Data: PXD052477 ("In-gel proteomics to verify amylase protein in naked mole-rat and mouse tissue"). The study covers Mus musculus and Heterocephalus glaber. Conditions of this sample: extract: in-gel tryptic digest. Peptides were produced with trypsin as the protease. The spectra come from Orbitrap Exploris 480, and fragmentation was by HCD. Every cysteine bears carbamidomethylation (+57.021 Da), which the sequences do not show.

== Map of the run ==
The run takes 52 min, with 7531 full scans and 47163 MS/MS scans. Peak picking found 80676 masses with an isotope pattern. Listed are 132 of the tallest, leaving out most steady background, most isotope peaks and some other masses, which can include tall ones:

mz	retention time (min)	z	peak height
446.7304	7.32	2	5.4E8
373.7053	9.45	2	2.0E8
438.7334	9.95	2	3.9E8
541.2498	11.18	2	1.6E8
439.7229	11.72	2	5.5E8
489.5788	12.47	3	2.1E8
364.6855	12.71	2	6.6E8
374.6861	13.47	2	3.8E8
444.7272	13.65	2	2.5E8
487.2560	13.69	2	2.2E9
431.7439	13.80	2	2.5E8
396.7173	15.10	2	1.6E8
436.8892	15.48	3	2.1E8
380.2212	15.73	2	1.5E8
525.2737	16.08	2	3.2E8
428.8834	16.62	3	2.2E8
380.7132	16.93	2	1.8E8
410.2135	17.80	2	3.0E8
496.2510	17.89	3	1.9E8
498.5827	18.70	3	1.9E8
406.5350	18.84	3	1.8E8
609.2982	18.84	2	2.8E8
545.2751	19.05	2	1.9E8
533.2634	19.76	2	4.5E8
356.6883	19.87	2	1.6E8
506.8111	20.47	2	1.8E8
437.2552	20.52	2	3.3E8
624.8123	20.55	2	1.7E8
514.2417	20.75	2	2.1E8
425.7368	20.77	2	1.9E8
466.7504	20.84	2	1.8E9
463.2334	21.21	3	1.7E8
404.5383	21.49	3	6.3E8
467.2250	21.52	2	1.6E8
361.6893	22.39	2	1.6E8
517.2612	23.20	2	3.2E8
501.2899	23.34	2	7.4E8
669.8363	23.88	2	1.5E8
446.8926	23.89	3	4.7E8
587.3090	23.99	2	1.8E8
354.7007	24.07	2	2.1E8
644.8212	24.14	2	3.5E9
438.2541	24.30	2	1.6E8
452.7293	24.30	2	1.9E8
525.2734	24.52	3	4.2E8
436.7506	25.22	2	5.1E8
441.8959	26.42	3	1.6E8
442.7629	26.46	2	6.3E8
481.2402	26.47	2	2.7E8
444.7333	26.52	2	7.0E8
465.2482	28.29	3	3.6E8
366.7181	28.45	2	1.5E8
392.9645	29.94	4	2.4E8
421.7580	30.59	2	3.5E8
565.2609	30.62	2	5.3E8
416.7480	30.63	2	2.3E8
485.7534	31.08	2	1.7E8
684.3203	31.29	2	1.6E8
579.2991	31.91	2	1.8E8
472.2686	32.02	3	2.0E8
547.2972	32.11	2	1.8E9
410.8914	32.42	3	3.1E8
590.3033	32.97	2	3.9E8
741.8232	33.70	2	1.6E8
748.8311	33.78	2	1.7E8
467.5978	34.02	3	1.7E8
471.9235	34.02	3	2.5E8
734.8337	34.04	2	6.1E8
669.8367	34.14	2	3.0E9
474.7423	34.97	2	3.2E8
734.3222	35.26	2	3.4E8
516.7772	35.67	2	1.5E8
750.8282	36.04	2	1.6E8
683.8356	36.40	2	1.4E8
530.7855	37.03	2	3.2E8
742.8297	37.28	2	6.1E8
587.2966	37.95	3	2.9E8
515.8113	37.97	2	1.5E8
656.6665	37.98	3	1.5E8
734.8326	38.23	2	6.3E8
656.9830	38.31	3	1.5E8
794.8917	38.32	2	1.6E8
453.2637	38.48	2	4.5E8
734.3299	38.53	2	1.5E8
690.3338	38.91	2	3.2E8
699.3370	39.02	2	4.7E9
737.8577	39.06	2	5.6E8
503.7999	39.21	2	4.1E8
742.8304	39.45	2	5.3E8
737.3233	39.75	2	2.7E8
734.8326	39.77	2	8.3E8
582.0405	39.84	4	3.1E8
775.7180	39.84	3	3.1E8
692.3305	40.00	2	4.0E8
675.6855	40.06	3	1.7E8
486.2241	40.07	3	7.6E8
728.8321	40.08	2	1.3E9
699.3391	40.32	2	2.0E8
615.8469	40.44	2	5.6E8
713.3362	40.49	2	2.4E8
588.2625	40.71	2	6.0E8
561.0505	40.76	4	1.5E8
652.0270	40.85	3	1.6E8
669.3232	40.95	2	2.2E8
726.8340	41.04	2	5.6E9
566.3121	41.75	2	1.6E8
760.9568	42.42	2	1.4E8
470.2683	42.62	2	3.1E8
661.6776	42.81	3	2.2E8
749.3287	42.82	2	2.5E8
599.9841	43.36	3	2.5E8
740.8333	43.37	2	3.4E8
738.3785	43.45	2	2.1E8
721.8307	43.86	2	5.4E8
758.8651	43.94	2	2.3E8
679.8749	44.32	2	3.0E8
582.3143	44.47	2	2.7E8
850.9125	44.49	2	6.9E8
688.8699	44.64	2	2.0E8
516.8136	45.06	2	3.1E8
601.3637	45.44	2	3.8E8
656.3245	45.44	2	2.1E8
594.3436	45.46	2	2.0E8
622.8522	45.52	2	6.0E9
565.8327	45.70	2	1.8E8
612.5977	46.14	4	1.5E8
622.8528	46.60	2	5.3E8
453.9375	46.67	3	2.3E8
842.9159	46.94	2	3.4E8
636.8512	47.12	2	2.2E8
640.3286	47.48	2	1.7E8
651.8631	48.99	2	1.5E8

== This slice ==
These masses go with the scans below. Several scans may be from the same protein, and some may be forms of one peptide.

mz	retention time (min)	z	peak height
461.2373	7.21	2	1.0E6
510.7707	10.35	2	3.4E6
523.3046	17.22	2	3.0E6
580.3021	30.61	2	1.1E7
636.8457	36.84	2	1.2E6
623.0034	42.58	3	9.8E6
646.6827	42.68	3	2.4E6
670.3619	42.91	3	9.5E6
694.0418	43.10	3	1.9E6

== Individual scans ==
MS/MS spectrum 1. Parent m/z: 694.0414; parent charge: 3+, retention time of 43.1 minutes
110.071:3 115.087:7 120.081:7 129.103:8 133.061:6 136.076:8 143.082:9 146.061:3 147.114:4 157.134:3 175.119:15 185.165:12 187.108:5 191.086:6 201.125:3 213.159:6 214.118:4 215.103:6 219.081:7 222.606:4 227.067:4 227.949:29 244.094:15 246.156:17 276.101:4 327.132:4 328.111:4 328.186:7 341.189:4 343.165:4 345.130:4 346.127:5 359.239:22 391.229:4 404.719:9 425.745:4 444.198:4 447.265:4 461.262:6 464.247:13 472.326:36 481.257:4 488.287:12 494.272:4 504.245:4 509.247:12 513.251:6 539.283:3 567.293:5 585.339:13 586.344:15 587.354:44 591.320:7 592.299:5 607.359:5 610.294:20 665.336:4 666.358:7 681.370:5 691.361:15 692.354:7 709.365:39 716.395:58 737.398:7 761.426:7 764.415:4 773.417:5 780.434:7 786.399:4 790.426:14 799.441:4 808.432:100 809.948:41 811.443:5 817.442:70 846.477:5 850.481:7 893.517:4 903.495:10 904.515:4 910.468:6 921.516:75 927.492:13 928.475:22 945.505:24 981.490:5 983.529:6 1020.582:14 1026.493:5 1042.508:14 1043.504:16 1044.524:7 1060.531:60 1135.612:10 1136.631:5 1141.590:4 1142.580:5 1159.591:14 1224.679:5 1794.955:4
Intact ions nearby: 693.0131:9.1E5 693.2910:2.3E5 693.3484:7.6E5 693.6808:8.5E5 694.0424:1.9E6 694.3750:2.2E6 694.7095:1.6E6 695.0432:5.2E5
Labelled peaks: 175.12 y1 +R, 246.16 y2 +A, 359.24 y3 +L, 472.33 y4 +I, 587.35 y5 +D, 716.40 y6 +E, 817.44 y7 +T, 945.51 y8 +Q, 1060.53 y9 +D, 1159.59 y10 +V, 143.08 b2 +AA, 214.12 b3 +A, 509.25 b6 +TGH, 610.29 b7 +T, 709.37 b8 +V, 808.43 b9 +V, 404.72 b9^2, 921.52 b10 +L, 461.26 b10^2, 1020.58 b11 +V, 1135.61 b12 +D, 927.49 y8-H2O, 928.48 y8-NH3, 464.25 y8-H2O^2, 1042.51 y9-H2O, 1043.50 y9-NH3, 1141.59 y10-H2O, 1142.58 y10-NH3, 691.36 b8-H2O, 790.43 b9-H2O, 115.09 a2, 681.37 a8, 780.43 a9, 893.52 a10, 185.17 int. VL-CO, 187.11 int. VD-CO, 201.13 int. TV, 213.16 int. VL, 215.10 int. VD, 244.09 int. DQ, 328.19 int. LVD, 346.13 int. TED, 110.07 imm(H)
Suggested sequence: AAATGHTVVLVDQTEDILAR, probability 99%

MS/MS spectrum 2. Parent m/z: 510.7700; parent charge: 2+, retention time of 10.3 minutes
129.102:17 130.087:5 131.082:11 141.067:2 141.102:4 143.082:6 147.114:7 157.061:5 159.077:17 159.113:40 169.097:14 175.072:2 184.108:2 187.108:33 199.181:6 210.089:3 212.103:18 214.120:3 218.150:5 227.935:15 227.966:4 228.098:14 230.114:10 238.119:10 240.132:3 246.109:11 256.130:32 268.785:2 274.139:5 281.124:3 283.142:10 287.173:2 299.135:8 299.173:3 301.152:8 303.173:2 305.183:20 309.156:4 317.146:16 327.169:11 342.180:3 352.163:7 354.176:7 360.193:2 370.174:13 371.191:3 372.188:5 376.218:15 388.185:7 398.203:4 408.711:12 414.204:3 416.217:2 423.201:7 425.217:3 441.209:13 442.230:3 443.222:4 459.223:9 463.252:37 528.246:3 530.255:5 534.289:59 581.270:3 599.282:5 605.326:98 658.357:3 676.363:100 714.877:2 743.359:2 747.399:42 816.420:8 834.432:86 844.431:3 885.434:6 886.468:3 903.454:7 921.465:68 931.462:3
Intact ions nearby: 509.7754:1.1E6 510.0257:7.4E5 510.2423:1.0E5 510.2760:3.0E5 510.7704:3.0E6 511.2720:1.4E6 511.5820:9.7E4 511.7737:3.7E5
Labelled peaks: 147.11 y1 +K, 218.15 y2 +A, 305.18 y3 +S, 376.22 y4 +A, 463.25 y5 +S, 534.29 y6 +A, 605.33 y7 +A, 676.36 y8 +A, 747.40 y9 +A, 834.43 y10 +S, 921.47 y11 +S, 187.11 b2 +VS, 274.14 b3 +S, 416.22 b5 +AA, 129.10 y1-H2O, 130.09 y1-NH3, 287.17 y3-H2O, 658.36 y8-H2O, 816.42 y10-H2O, 408.71 y10-H2O^2, 903.45 y11-H2O, 169.10 b2-H2O, 256.13 b3-H2O, 327.17 b4-H2O, 398.20 b5-H2O, 159.11 a2, 131.08 int. SA-CO, 141.07 int. SA-H2O, 143.08 int. AA, 157.06 int. SS-H2O, 159.08 int. SA, 175.07 int. SS, 212.10 int. SAA-H2O, 214.12 int. AAA, 228.10 int. SSA-H2O, 230.11 int. SAA, 246.11 int. SSA, 301.15 int. SAAA, 317.15 int. SSAA
Suggested sequence: VSSAAAASASAK, probability 99%

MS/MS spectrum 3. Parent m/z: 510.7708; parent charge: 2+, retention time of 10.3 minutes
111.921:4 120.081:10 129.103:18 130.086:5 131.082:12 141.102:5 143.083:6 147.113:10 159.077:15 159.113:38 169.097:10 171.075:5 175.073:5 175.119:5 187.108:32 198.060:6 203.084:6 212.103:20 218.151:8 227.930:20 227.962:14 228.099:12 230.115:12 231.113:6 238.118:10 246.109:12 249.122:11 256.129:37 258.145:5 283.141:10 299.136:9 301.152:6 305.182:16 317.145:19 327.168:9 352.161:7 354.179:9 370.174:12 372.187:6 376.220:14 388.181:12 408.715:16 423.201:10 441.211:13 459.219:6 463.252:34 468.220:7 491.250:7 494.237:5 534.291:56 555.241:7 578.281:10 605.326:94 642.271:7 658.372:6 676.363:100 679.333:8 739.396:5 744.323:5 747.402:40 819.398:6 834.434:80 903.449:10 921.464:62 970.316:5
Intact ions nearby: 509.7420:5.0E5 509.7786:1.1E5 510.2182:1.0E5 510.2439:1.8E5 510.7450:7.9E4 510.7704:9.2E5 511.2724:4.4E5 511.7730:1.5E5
Same precursor as scan 2 and at about the same time. Shared peaks include that scan's y4, y5, y6, y7, y8, y9, y10 and y11.
Labelled peaks: 147.11 y1 +K, 218.15 y2 +A, 305.18 y3 +S, 376.22 y4 +A, 463.25 y5 +S, 534.29 y6 +A, 605.33 y7 +A, 676.36 y8 +A, 747.40 y9 +A, 834.43 y10 +S, 921.46 y11 +S, 187.11 b2 +VS, 129.10 y1-H2O, 130.09 y1-NH3, 408.72 y10-H2O^2, 903.45 y11-H2O, 169.10 b2-H2O, 256.13 b3-H2O, 327.17 b4-H2O, 159.11 a2, 131.08 int. SA-CO, 143.08 int. AA, 159.08 int. SA, 175.07 int. SS, 212.10 int. SAA-H2O, 228.10 int. SSA-H2O, 230.12 int. SAA, 246.11 int. SSA, 301.15 int. SAAA, 317.15 int. SSAA
Suggested sequence: VSSAAAASASAK, probability 99%

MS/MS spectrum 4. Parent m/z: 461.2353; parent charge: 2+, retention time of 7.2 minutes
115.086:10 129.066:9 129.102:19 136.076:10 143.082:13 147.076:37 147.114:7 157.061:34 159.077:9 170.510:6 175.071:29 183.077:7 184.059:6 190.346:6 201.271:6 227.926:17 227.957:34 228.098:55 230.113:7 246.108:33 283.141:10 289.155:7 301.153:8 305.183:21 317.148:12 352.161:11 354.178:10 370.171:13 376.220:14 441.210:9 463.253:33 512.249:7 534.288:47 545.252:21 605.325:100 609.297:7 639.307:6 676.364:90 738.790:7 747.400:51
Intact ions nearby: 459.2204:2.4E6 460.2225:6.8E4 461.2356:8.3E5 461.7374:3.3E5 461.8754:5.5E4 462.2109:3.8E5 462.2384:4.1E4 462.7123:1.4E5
Relative to scan 2, this peptide measures about 99.07 Da lighter. The peaks in common include that scan's y1, y3, y4, y5, y6, y7, y8 and y9. Moved by the same mass: scan 2's b3 to 175.07 (b2 here), b5 to 317.15 (b4 here).
Labelled peaks: 147.11 y1 +K, 305.18 y3 +SA, 376.22 y4 +A, 463.25 y5 +S, 534.29 y6 +A, 605.33 y7 +A, 676.36 y8 +A, 747.40 y9 +A, 175.07 b2 +SS, 246.11 b3 +A, 317.15 b4 +A, 129.10 y1-H2O, 157.06 b2-H2O, 228.10 b3-H2O, 370.17 b5-H2O, 441.21 b6-H2O, 147.08 a2, 115.09 int. AA-CO, 143.08 int. AA, 159.08 int. SA, 230.11 int. SAA, 301.15 int. SAAA
Suggested sequence: SSAAAASASAK, probability 99%

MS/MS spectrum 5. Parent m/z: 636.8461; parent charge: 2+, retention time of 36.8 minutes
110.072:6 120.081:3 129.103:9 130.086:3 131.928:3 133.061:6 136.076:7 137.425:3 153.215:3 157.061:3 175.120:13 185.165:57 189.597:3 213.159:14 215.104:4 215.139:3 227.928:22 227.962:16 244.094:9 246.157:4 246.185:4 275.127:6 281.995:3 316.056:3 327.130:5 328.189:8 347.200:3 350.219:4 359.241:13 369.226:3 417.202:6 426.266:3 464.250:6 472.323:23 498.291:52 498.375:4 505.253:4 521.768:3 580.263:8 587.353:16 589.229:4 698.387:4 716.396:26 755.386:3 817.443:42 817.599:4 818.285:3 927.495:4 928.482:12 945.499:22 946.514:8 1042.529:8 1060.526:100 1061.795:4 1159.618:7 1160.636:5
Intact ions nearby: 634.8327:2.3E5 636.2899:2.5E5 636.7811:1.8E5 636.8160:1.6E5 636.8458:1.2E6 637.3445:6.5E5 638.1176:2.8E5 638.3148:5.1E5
Compared with scan 1, this peptide measures about 807.42 Da lighter. Recurring here: that scan's y2, y3, y4, y5, y6, y7, y8 and y9. Moved by the same mass: scan 1's b11 to 213.16 (b2 here), b12 to 328.19 (b3 here).
Labelled peaks: 175.12 y1 +R, 246.16 y2 +A, 359.24 y3 +L, 472.32 y4 +I, 587.35 y5 +D, 716.40 y6 +E, 817.44 y7 +T, 945.50 y8 +Q, 1060.53 y9 +D, 1159.62 y10 +V, 213.16 b2 +LV, 328.19 b3 +D, 698.39 y6-H2O, 927.50 y8-H2O, 928.48 y8-NH3, 464.25 y8-H2O^2, 1042.53 y9-H2O, 521.77 y9-H2O^2, 185.17 a2, 215.10 int. VD, 244.09 int. DQ
Suggested sequence: LVDQTEDILAR, probability 99%

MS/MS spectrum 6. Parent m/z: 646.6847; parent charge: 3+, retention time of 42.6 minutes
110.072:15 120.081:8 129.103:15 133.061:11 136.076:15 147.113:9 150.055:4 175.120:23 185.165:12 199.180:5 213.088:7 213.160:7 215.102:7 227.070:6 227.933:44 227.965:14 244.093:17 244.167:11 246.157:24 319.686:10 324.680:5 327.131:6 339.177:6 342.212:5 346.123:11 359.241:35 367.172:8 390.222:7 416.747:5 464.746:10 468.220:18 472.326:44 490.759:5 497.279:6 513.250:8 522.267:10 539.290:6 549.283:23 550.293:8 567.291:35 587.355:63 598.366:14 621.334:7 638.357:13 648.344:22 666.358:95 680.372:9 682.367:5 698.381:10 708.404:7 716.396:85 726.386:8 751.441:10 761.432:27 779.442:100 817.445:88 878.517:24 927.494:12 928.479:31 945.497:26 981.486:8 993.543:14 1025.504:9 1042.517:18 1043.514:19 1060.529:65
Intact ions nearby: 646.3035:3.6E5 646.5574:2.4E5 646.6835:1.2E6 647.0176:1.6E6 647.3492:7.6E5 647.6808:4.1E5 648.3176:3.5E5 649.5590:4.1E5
Against scan 1, this peptide measures about 142.07 Da lighter. The peaks in common include scan 1's y2, y3, y4, y5, y6, y7, y8 and y9. Moved by the same mass: scan 1's b6 to 367.17 (b4 here), b7 to 468.22 (b5 here), b8 to 567.29 (b6 here), b9 to 666.36 (b7 here), b10 to 779.44 (b8 here).
Labelled peaks: 175.12 y1 +R, 246.16 y2 +A, 359.24 y3 +L, 472.33 y4 +I, 587.36 y5 +D, 716.40 y6 +E, 817.45 y7 +T, 945.50 y8 +Q, 1060.53 y9 +D, 367.17 b4, 468.22 b5 +T, 567.29 b6 +V, 666.36 b7 +V, 779.44 b8 +L, 390.22 b8^2, 878.52 b9 +V, 993.54 b10 +D, 497.28 b10^2, 342.21 y3-NH3, 698.38 y6-H2O, 927.49 y8-H2O, 928.48 y8-NH3, 464.75 y8-NH3^2, 1042.52 y9-H2O, 1043.51 y9-NH3, 549.28 b6-H2O, 648.34 b7-H2O, 324.68 b7-H2O^2, 761.43 b8-H2O, 339.18 a4, 185.17 int. VL-CO, 213.16 int. VL, 215.10 int. VD, 244.09 int. DQ, 346.12 int. TED, 110.07 imm(H)
Suggested sequence: ATGHTVVLVDQTEDILAR, probability 99%

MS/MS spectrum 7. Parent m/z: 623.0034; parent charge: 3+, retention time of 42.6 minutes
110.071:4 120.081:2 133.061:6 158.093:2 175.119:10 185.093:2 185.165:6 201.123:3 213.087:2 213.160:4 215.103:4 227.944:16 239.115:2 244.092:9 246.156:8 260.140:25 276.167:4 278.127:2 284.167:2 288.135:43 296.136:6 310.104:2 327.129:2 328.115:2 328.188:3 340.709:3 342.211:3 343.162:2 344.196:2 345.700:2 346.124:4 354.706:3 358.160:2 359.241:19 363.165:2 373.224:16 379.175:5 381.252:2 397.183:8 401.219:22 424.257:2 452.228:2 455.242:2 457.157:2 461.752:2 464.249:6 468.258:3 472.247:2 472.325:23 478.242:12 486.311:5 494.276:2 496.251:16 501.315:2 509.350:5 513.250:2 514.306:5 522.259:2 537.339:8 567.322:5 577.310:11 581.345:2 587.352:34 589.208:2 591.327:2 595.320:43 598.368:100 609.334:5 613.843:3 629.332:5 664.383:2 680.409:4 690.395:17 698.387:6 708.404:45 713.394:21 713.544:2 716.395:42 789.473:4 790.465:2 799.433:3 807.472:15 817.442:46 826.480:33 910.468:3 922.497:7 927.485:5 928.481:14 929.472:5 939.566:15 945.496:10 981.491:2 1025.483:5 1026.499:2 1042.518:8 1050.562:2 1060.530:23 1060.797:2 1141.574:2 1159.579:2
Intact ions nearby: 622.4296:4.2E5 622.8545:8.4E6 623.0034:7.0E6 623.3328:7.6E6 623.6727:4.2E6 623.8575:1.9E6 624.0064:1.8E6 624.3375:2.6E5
Against scan 6, this peptide measures about 71.04 Da lighter. Shared peaks include that scan's y2, y3, y4, y5, y6, y7, y8 and y9. Moved by the same mass: scan 6's b4 to 296.14 (b3 here), b5 to 397.18 (b4 here), b6 to 496.25 (b5 here), b7 to 595.32 (b6 here), b8 to 708.40 (b7 here).
Labelled peaks: 175.12 y1 +R, 246.16 y2 +A, 359.24 y3 +L, 472.33 y4 +I, 587.35 y5 +D, 716.40 y6 +E, 817.44 y7 +T, 945.50 y8 +Q, 1060.53 y9 +D, 296.14 b3 +TGH, 397.18 b4 +T, 496.25 b5 +V, 595.32 b6 +V, 708.40 b7 +L, 354.71 b7^2, 807.47 b8 +V, 922.50 b9 +D, 461.75 b9^2, 1050.56 b10 +Q, 158.09 y1-NH3, 342.21 y3-NH3, 698.39 y6-H2O, 799.43 y7-H2O, 927.49 y8-H2O, 928.48 y8-NH3, 464.25 y8-H2O^2, 1042.52 y9-H2O, 522.26 y9-NH3^2, 278.13 b3-H2O, 379.18 b4-H2O, 478.24 b5-H2O, 577.31 b6-H2O, 690.40 b7-H2O, 345.70 b7-H2O^2, 468.26 a5, 567.32 a6, 680.41 a7, 185.17 int. VL-CO, 201.12 int. TV, 213.16 int. VL, 215.10 int. VD, 239.12 int. HT, 244.09 int. DQ, 328.12 int. TED-H2O, 328.19 int. LVD, 343.16 int. VDQ, 346.12 int. TED, 358.16 int. EDI, 110.07 imm(H)
Suggested sequence: TGHTVVLVDQTEDILAR, probability 99%

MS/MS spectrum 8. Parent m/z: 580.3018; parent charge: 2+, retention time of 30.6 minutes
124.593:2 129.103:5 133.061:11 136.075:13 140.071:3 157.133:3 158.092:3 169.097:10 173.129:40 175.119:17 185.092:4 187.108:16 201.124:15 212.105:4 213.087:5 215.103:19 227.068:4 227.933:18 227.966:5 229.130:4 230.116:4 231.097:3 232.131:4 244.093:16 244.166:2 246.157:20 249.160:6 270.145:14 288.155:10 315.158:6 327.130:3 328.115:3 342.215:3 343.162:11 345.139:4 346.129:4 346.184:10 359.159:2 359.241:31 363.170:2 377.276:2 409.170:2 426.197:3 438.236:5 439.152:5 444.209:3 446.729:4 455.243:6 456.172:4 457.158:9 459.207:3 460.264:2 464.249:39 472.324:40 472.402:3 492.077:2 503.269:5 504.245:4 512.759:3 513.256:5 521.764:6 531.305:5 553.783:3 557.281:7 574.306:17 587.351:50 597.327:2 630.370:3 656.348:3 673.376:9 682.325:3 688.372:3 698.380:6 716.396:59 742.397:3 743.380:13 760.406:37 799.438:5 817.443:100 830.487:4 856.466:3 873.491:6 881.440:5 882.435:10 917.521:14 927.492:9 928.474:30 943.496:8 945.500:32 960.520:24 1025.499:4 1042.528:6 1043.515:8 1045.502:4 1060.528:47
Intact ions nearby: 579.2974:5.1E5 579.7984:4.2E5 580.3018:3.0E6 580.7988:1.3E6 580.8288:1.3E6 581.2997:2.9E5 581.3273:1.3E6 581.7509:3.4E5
Relative to scan 5, the neutral mass is about 113.09 Da lighter. Shared peaks include scan 5's y2, y3, y4, y5, y6, y7, y8 and y9. Moved by the same mass: scan 5's b3 to 215.10 (b2 here).
Labelled peaks: 175.12 y1 +R, 246.16 y2 +A, 359.24 y3 +L, 472.32 y4 +I, 587.35 y5 +D, 716.40 y6 +E, 817.44 y7 +T, 945.50 y8 +Q, 1060.53 y9 +D, 215.10 b2 +VD, 343.16 b3 +Q, 444.21 b4 +T, 158.09 y1-NH3, 229.13 y2-NH3, 342.22 y3-NH3, 698.38 y6-H2O, 799.44 y7-H2O, 927.49 y8-H2O, 928.47 y8-NH3, 464.25 y8-H2O^2, 521.76 y9-H2O^2, 426.20 b4-H2O, 187.11 a2, 212.11 int. QT-H2O, 213.09 int. TE-H2O, 230.12 int. QT, 231.10 int. TE, 244.09 int. DQ, 327.13 int. DQT-H2O, 345.14 int. DQT, 359.16 int. QTE, 459.21 int. TEDI
Suggested sequence: VDQTEDILAR, probability 99%

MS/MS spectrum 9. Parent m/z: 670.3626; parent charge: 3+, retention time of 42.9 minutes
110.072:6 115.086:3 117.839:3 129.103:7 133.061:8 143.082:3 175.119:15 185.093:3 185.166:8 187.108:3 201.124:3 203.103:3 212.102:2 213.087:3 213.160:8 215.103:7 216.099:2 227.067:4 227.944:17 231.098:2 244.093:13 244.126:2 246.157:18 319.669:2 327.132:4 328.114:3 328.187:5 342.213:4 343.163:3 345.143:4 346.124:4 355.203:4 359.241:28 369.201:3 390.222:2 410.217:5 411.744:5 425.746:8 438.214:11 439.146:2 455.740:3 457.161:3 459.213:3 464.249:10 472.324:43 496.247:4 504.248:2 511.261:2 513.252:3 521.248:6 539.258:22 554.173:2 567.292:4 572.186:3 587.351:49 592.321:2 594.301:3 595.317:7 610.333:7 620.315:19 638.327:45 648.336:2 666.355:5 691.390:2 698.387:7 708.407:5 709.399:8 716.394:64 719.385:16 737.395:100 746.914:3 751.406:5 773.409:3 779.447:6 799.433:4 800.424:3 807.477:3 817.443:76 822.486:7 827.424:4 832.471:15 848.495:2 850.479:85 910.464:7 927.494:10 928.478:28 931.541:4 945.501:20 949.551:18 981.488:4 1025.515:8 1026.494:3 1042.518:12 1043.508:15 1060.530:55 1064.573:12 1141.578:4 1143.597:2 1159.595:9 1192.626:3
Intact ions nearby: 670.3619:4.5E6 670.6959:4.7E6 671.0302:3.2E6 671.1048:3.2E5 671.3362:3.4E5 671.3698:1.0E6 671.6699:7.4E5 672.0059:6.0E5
Against scan 6, this peptide measures about 71.03 Da heavier. Shared peaks include that scan's y2, y3, y4, y5, y6, y7, y8 and y9. Moved by the same mass: that scan's b4 to 438.21 (b5 here), b5 to 539.26 (b6 here), b6 to 638.33 (b7 here), b7 to 737.40 (b8 here), b8 to 850.48 (b9 here).
Labelled peaks: 175.12 y1 +R, 246.16 y2 +A, 359.24 y3 +L, 472.32 y4 +I, 587.35 y5 +D, 716.39 y6 +E, 817.44 y7 +T, 945.50 y8 +Q, 1060.53 y9 +D, 1159.60 y10 +V, 143.08 b2 +AA, 438.21 b5 +TGH, 539.26 b6 +T, 638.33 b7 +V, 319.67 b7^2, 737.40 b8 +V, 369.20 b8^2, 850.48 b9 +L, 425.75 b9^2, 949.55 b10 +V, 1064.57 b11 +D, 1192.63 b12 +Q, 342.21 y3-NH3, 698.39 y6-H2O, 799.43 y7-H2O, 927.49 y8-H2O, 928.48 y8-NH3, 464.25 y8-H2O^2, 1042.52 y9-H2O, 1043.51 y9-NH3, 1141.58 y10-H2O, 521.25 b6-H2O, 620.32 b7-H2O, 719.39 b8-H2O, 832.47 b9-H2O, 931.54 b10-H2O, 115.09 a2, 410.22 a5, 511.26 a6, 610.33 a7, 709.40 a8, 822.49 a9, 185.17 int. VL-CO, 187.11 int. VD-CO, 201.12 int. TV, 203.10 int. TE-CO, 213.09 int. TE-H2O, 213.16 int. VL, 215.10 int. VD, 216.10 int. DQ-CO, 231.10 int. TE, 244.09 int. DQ, 327.13 int. DQT-H2O, 328.11 int. TED-H2O, 328.19 int. LVD, 343.16 int. VDQ, 345.14 int. DQT, 346.12 int. TED, 459.21 int. TEDI, 110.07 imm(H)
Suggested sequence: AATGHTVVLVDQTEDILAR, probability 99%

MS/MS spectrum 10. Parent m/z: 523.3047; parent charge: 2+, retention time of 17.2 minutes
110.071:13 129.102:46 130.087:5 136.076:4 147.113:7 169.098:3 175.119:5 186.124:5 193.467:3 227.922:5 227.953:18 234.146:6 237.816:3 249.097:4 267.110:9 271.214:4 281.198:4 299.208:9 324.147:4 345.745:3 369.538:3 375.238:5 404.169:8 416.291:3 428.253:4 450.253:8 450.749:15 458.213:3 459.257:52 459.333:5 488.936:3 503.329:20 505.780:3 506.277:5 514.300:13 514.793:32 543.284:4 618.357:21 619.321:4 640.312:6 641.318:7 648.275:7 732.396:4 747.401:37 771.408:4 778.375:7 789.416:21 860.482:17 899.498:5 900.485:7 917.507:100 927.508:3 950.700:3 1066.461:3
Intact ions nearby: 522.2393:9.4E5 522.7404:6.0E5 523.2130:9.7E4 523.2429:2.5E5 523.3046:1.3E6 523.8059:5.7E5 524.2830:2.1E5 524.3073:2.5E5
Labelled peaks: 147.11 y1 +K, 503.33 y4 +SLR, 618.36 y5 +D, 747.40 y6 +E, 860.48 y7 +I, 917.51 y8 +G, 459.26 y8^2, 186.12 b2 +KG, 299.21 b3 +I, 428.25 b4 +E, 543.28 b5 +D, 899.50 b8 +SLR, 450.25 b8^2, 129.10 y1-H2O, 130.09 y1-NH3, 900.49 y8-NH3, 450.75 y8-NH3^2, 169.10 b2-NH3, 281.20 b3-H2O, 271.21 a3, 514.30 precursor-H2O^2, 514.79 precursor-NH3^2
Suggested sequence: KGIEDSLRK, probability 99%

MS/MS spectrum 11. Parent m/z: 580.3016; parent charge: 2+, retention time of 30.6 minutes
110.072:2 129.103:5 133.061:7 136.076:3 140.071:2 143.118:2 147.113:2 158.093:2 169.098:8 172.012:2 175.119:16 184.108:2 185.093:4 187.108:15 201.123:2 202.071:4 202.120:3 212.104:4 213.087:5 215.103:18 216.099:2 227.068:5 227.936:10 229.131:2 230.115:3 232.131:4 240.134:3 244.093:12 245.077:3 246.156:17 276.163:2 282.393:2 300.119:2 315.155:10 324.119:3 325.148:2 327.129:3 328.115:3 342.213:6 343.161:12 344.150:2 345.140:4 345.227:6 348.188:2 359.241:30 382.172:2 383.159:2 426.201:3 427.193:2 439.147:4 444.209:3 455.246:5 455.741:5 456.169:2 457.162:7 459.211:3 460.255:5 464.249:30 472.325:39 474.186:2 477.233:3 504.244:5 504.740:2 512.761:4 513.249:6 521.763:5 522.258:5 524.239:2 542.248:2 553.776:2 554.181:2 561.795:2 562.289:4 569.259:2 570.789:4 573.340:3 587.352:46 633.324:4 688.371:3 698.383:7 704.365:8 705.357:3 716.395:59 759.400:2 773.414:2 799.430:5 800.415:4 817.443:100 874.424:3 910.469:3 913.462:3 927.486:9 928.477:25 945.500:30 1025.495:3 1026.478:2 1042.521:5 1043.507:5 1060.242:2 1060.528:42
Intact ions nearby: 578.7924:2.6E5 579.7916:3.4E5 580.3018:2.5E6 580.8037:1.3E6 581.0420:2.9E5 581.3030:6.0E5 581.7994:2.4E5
The same precursor as scan 8 and at about the same time. Recurring here: scan 8's y2, y3, y4, y5, y6, y7, y8 and y9.
Labelled peaks: 175.12 y1 +R, 246.16 y2 +A, 359.24 y3 +L, 472.33 y4 +I, 587.35 y5 +D, 716.40 y6 +E, 817.44 y7 +T, 945.50 y8 +Q, 1060.53 y9 +D, 215.10 b2 +VD, 343.16 b3 +Q, 444.21 b4 +T, 158.09 y1-NH3, 229.13 y2-NH3, 342.21 y3-NH3, 698.38 y6-H2O, 799.43 y7-H2O, 800.42 y7-NH3, 927.49 y8-H2O, 928.48 y8-NH3, 464.25 y8-H2O^2, 1042.52 y9-H2O, 1043.51 y9-NH3, 521.76 y9-H2O^2, 522.26 y9-NH3^2, 325.15 b3-H2O, 426.20 b4-H2O, 187.11 a2, 202.12 int. QT-CO, 212.10 int. QT-H2O, 216.10 int. DQ-CO, 227.07 int. ED-H2O, 230.12 int. QT, 244.09 int. DQ, 245.08 int. ED, 327.13 int. DQT-H2O, 345.14 int. DQT, 459.21 int. TEDI, 474.19 int. DQTE
Suggested sequence: VDQTEDILAR, probability 99%

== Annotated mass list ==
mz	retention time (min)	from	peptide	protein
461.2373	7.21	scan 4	SSAAAASASAK	HADH
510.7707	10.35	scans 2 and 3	VSSAAAASASAK	HADH
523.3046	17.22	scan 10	KGIEDSLRK	HADH
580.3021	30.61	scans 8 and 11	VDQTEDILAR	HADH
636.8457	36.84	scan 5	LVDQTEDILAR	HADH
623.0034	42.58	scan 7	TGHTVVLVDQTEDILAR	HADH
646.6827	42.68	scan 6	ATGHTVVLVDQTEDILAR	HADH
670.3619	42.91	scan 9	AATGHTVVLVDQTEDILAR	HADH
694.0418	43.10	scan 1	AAATGHTVVLVDQTEDILAR	HADH

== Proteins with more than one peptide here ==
- Scans 1, 2, 3, 4, 5, 6, 7, 8, 9, 10 and 11: 9 peptides of Hydroxyacyl-coenzyme A dehydrogenase, mitochondrial (HADH, A0A0P6JGZ3, Heterocephalus glaber). These scans cover residues 12-23, 46-65 and 68-76 of its 314 residues.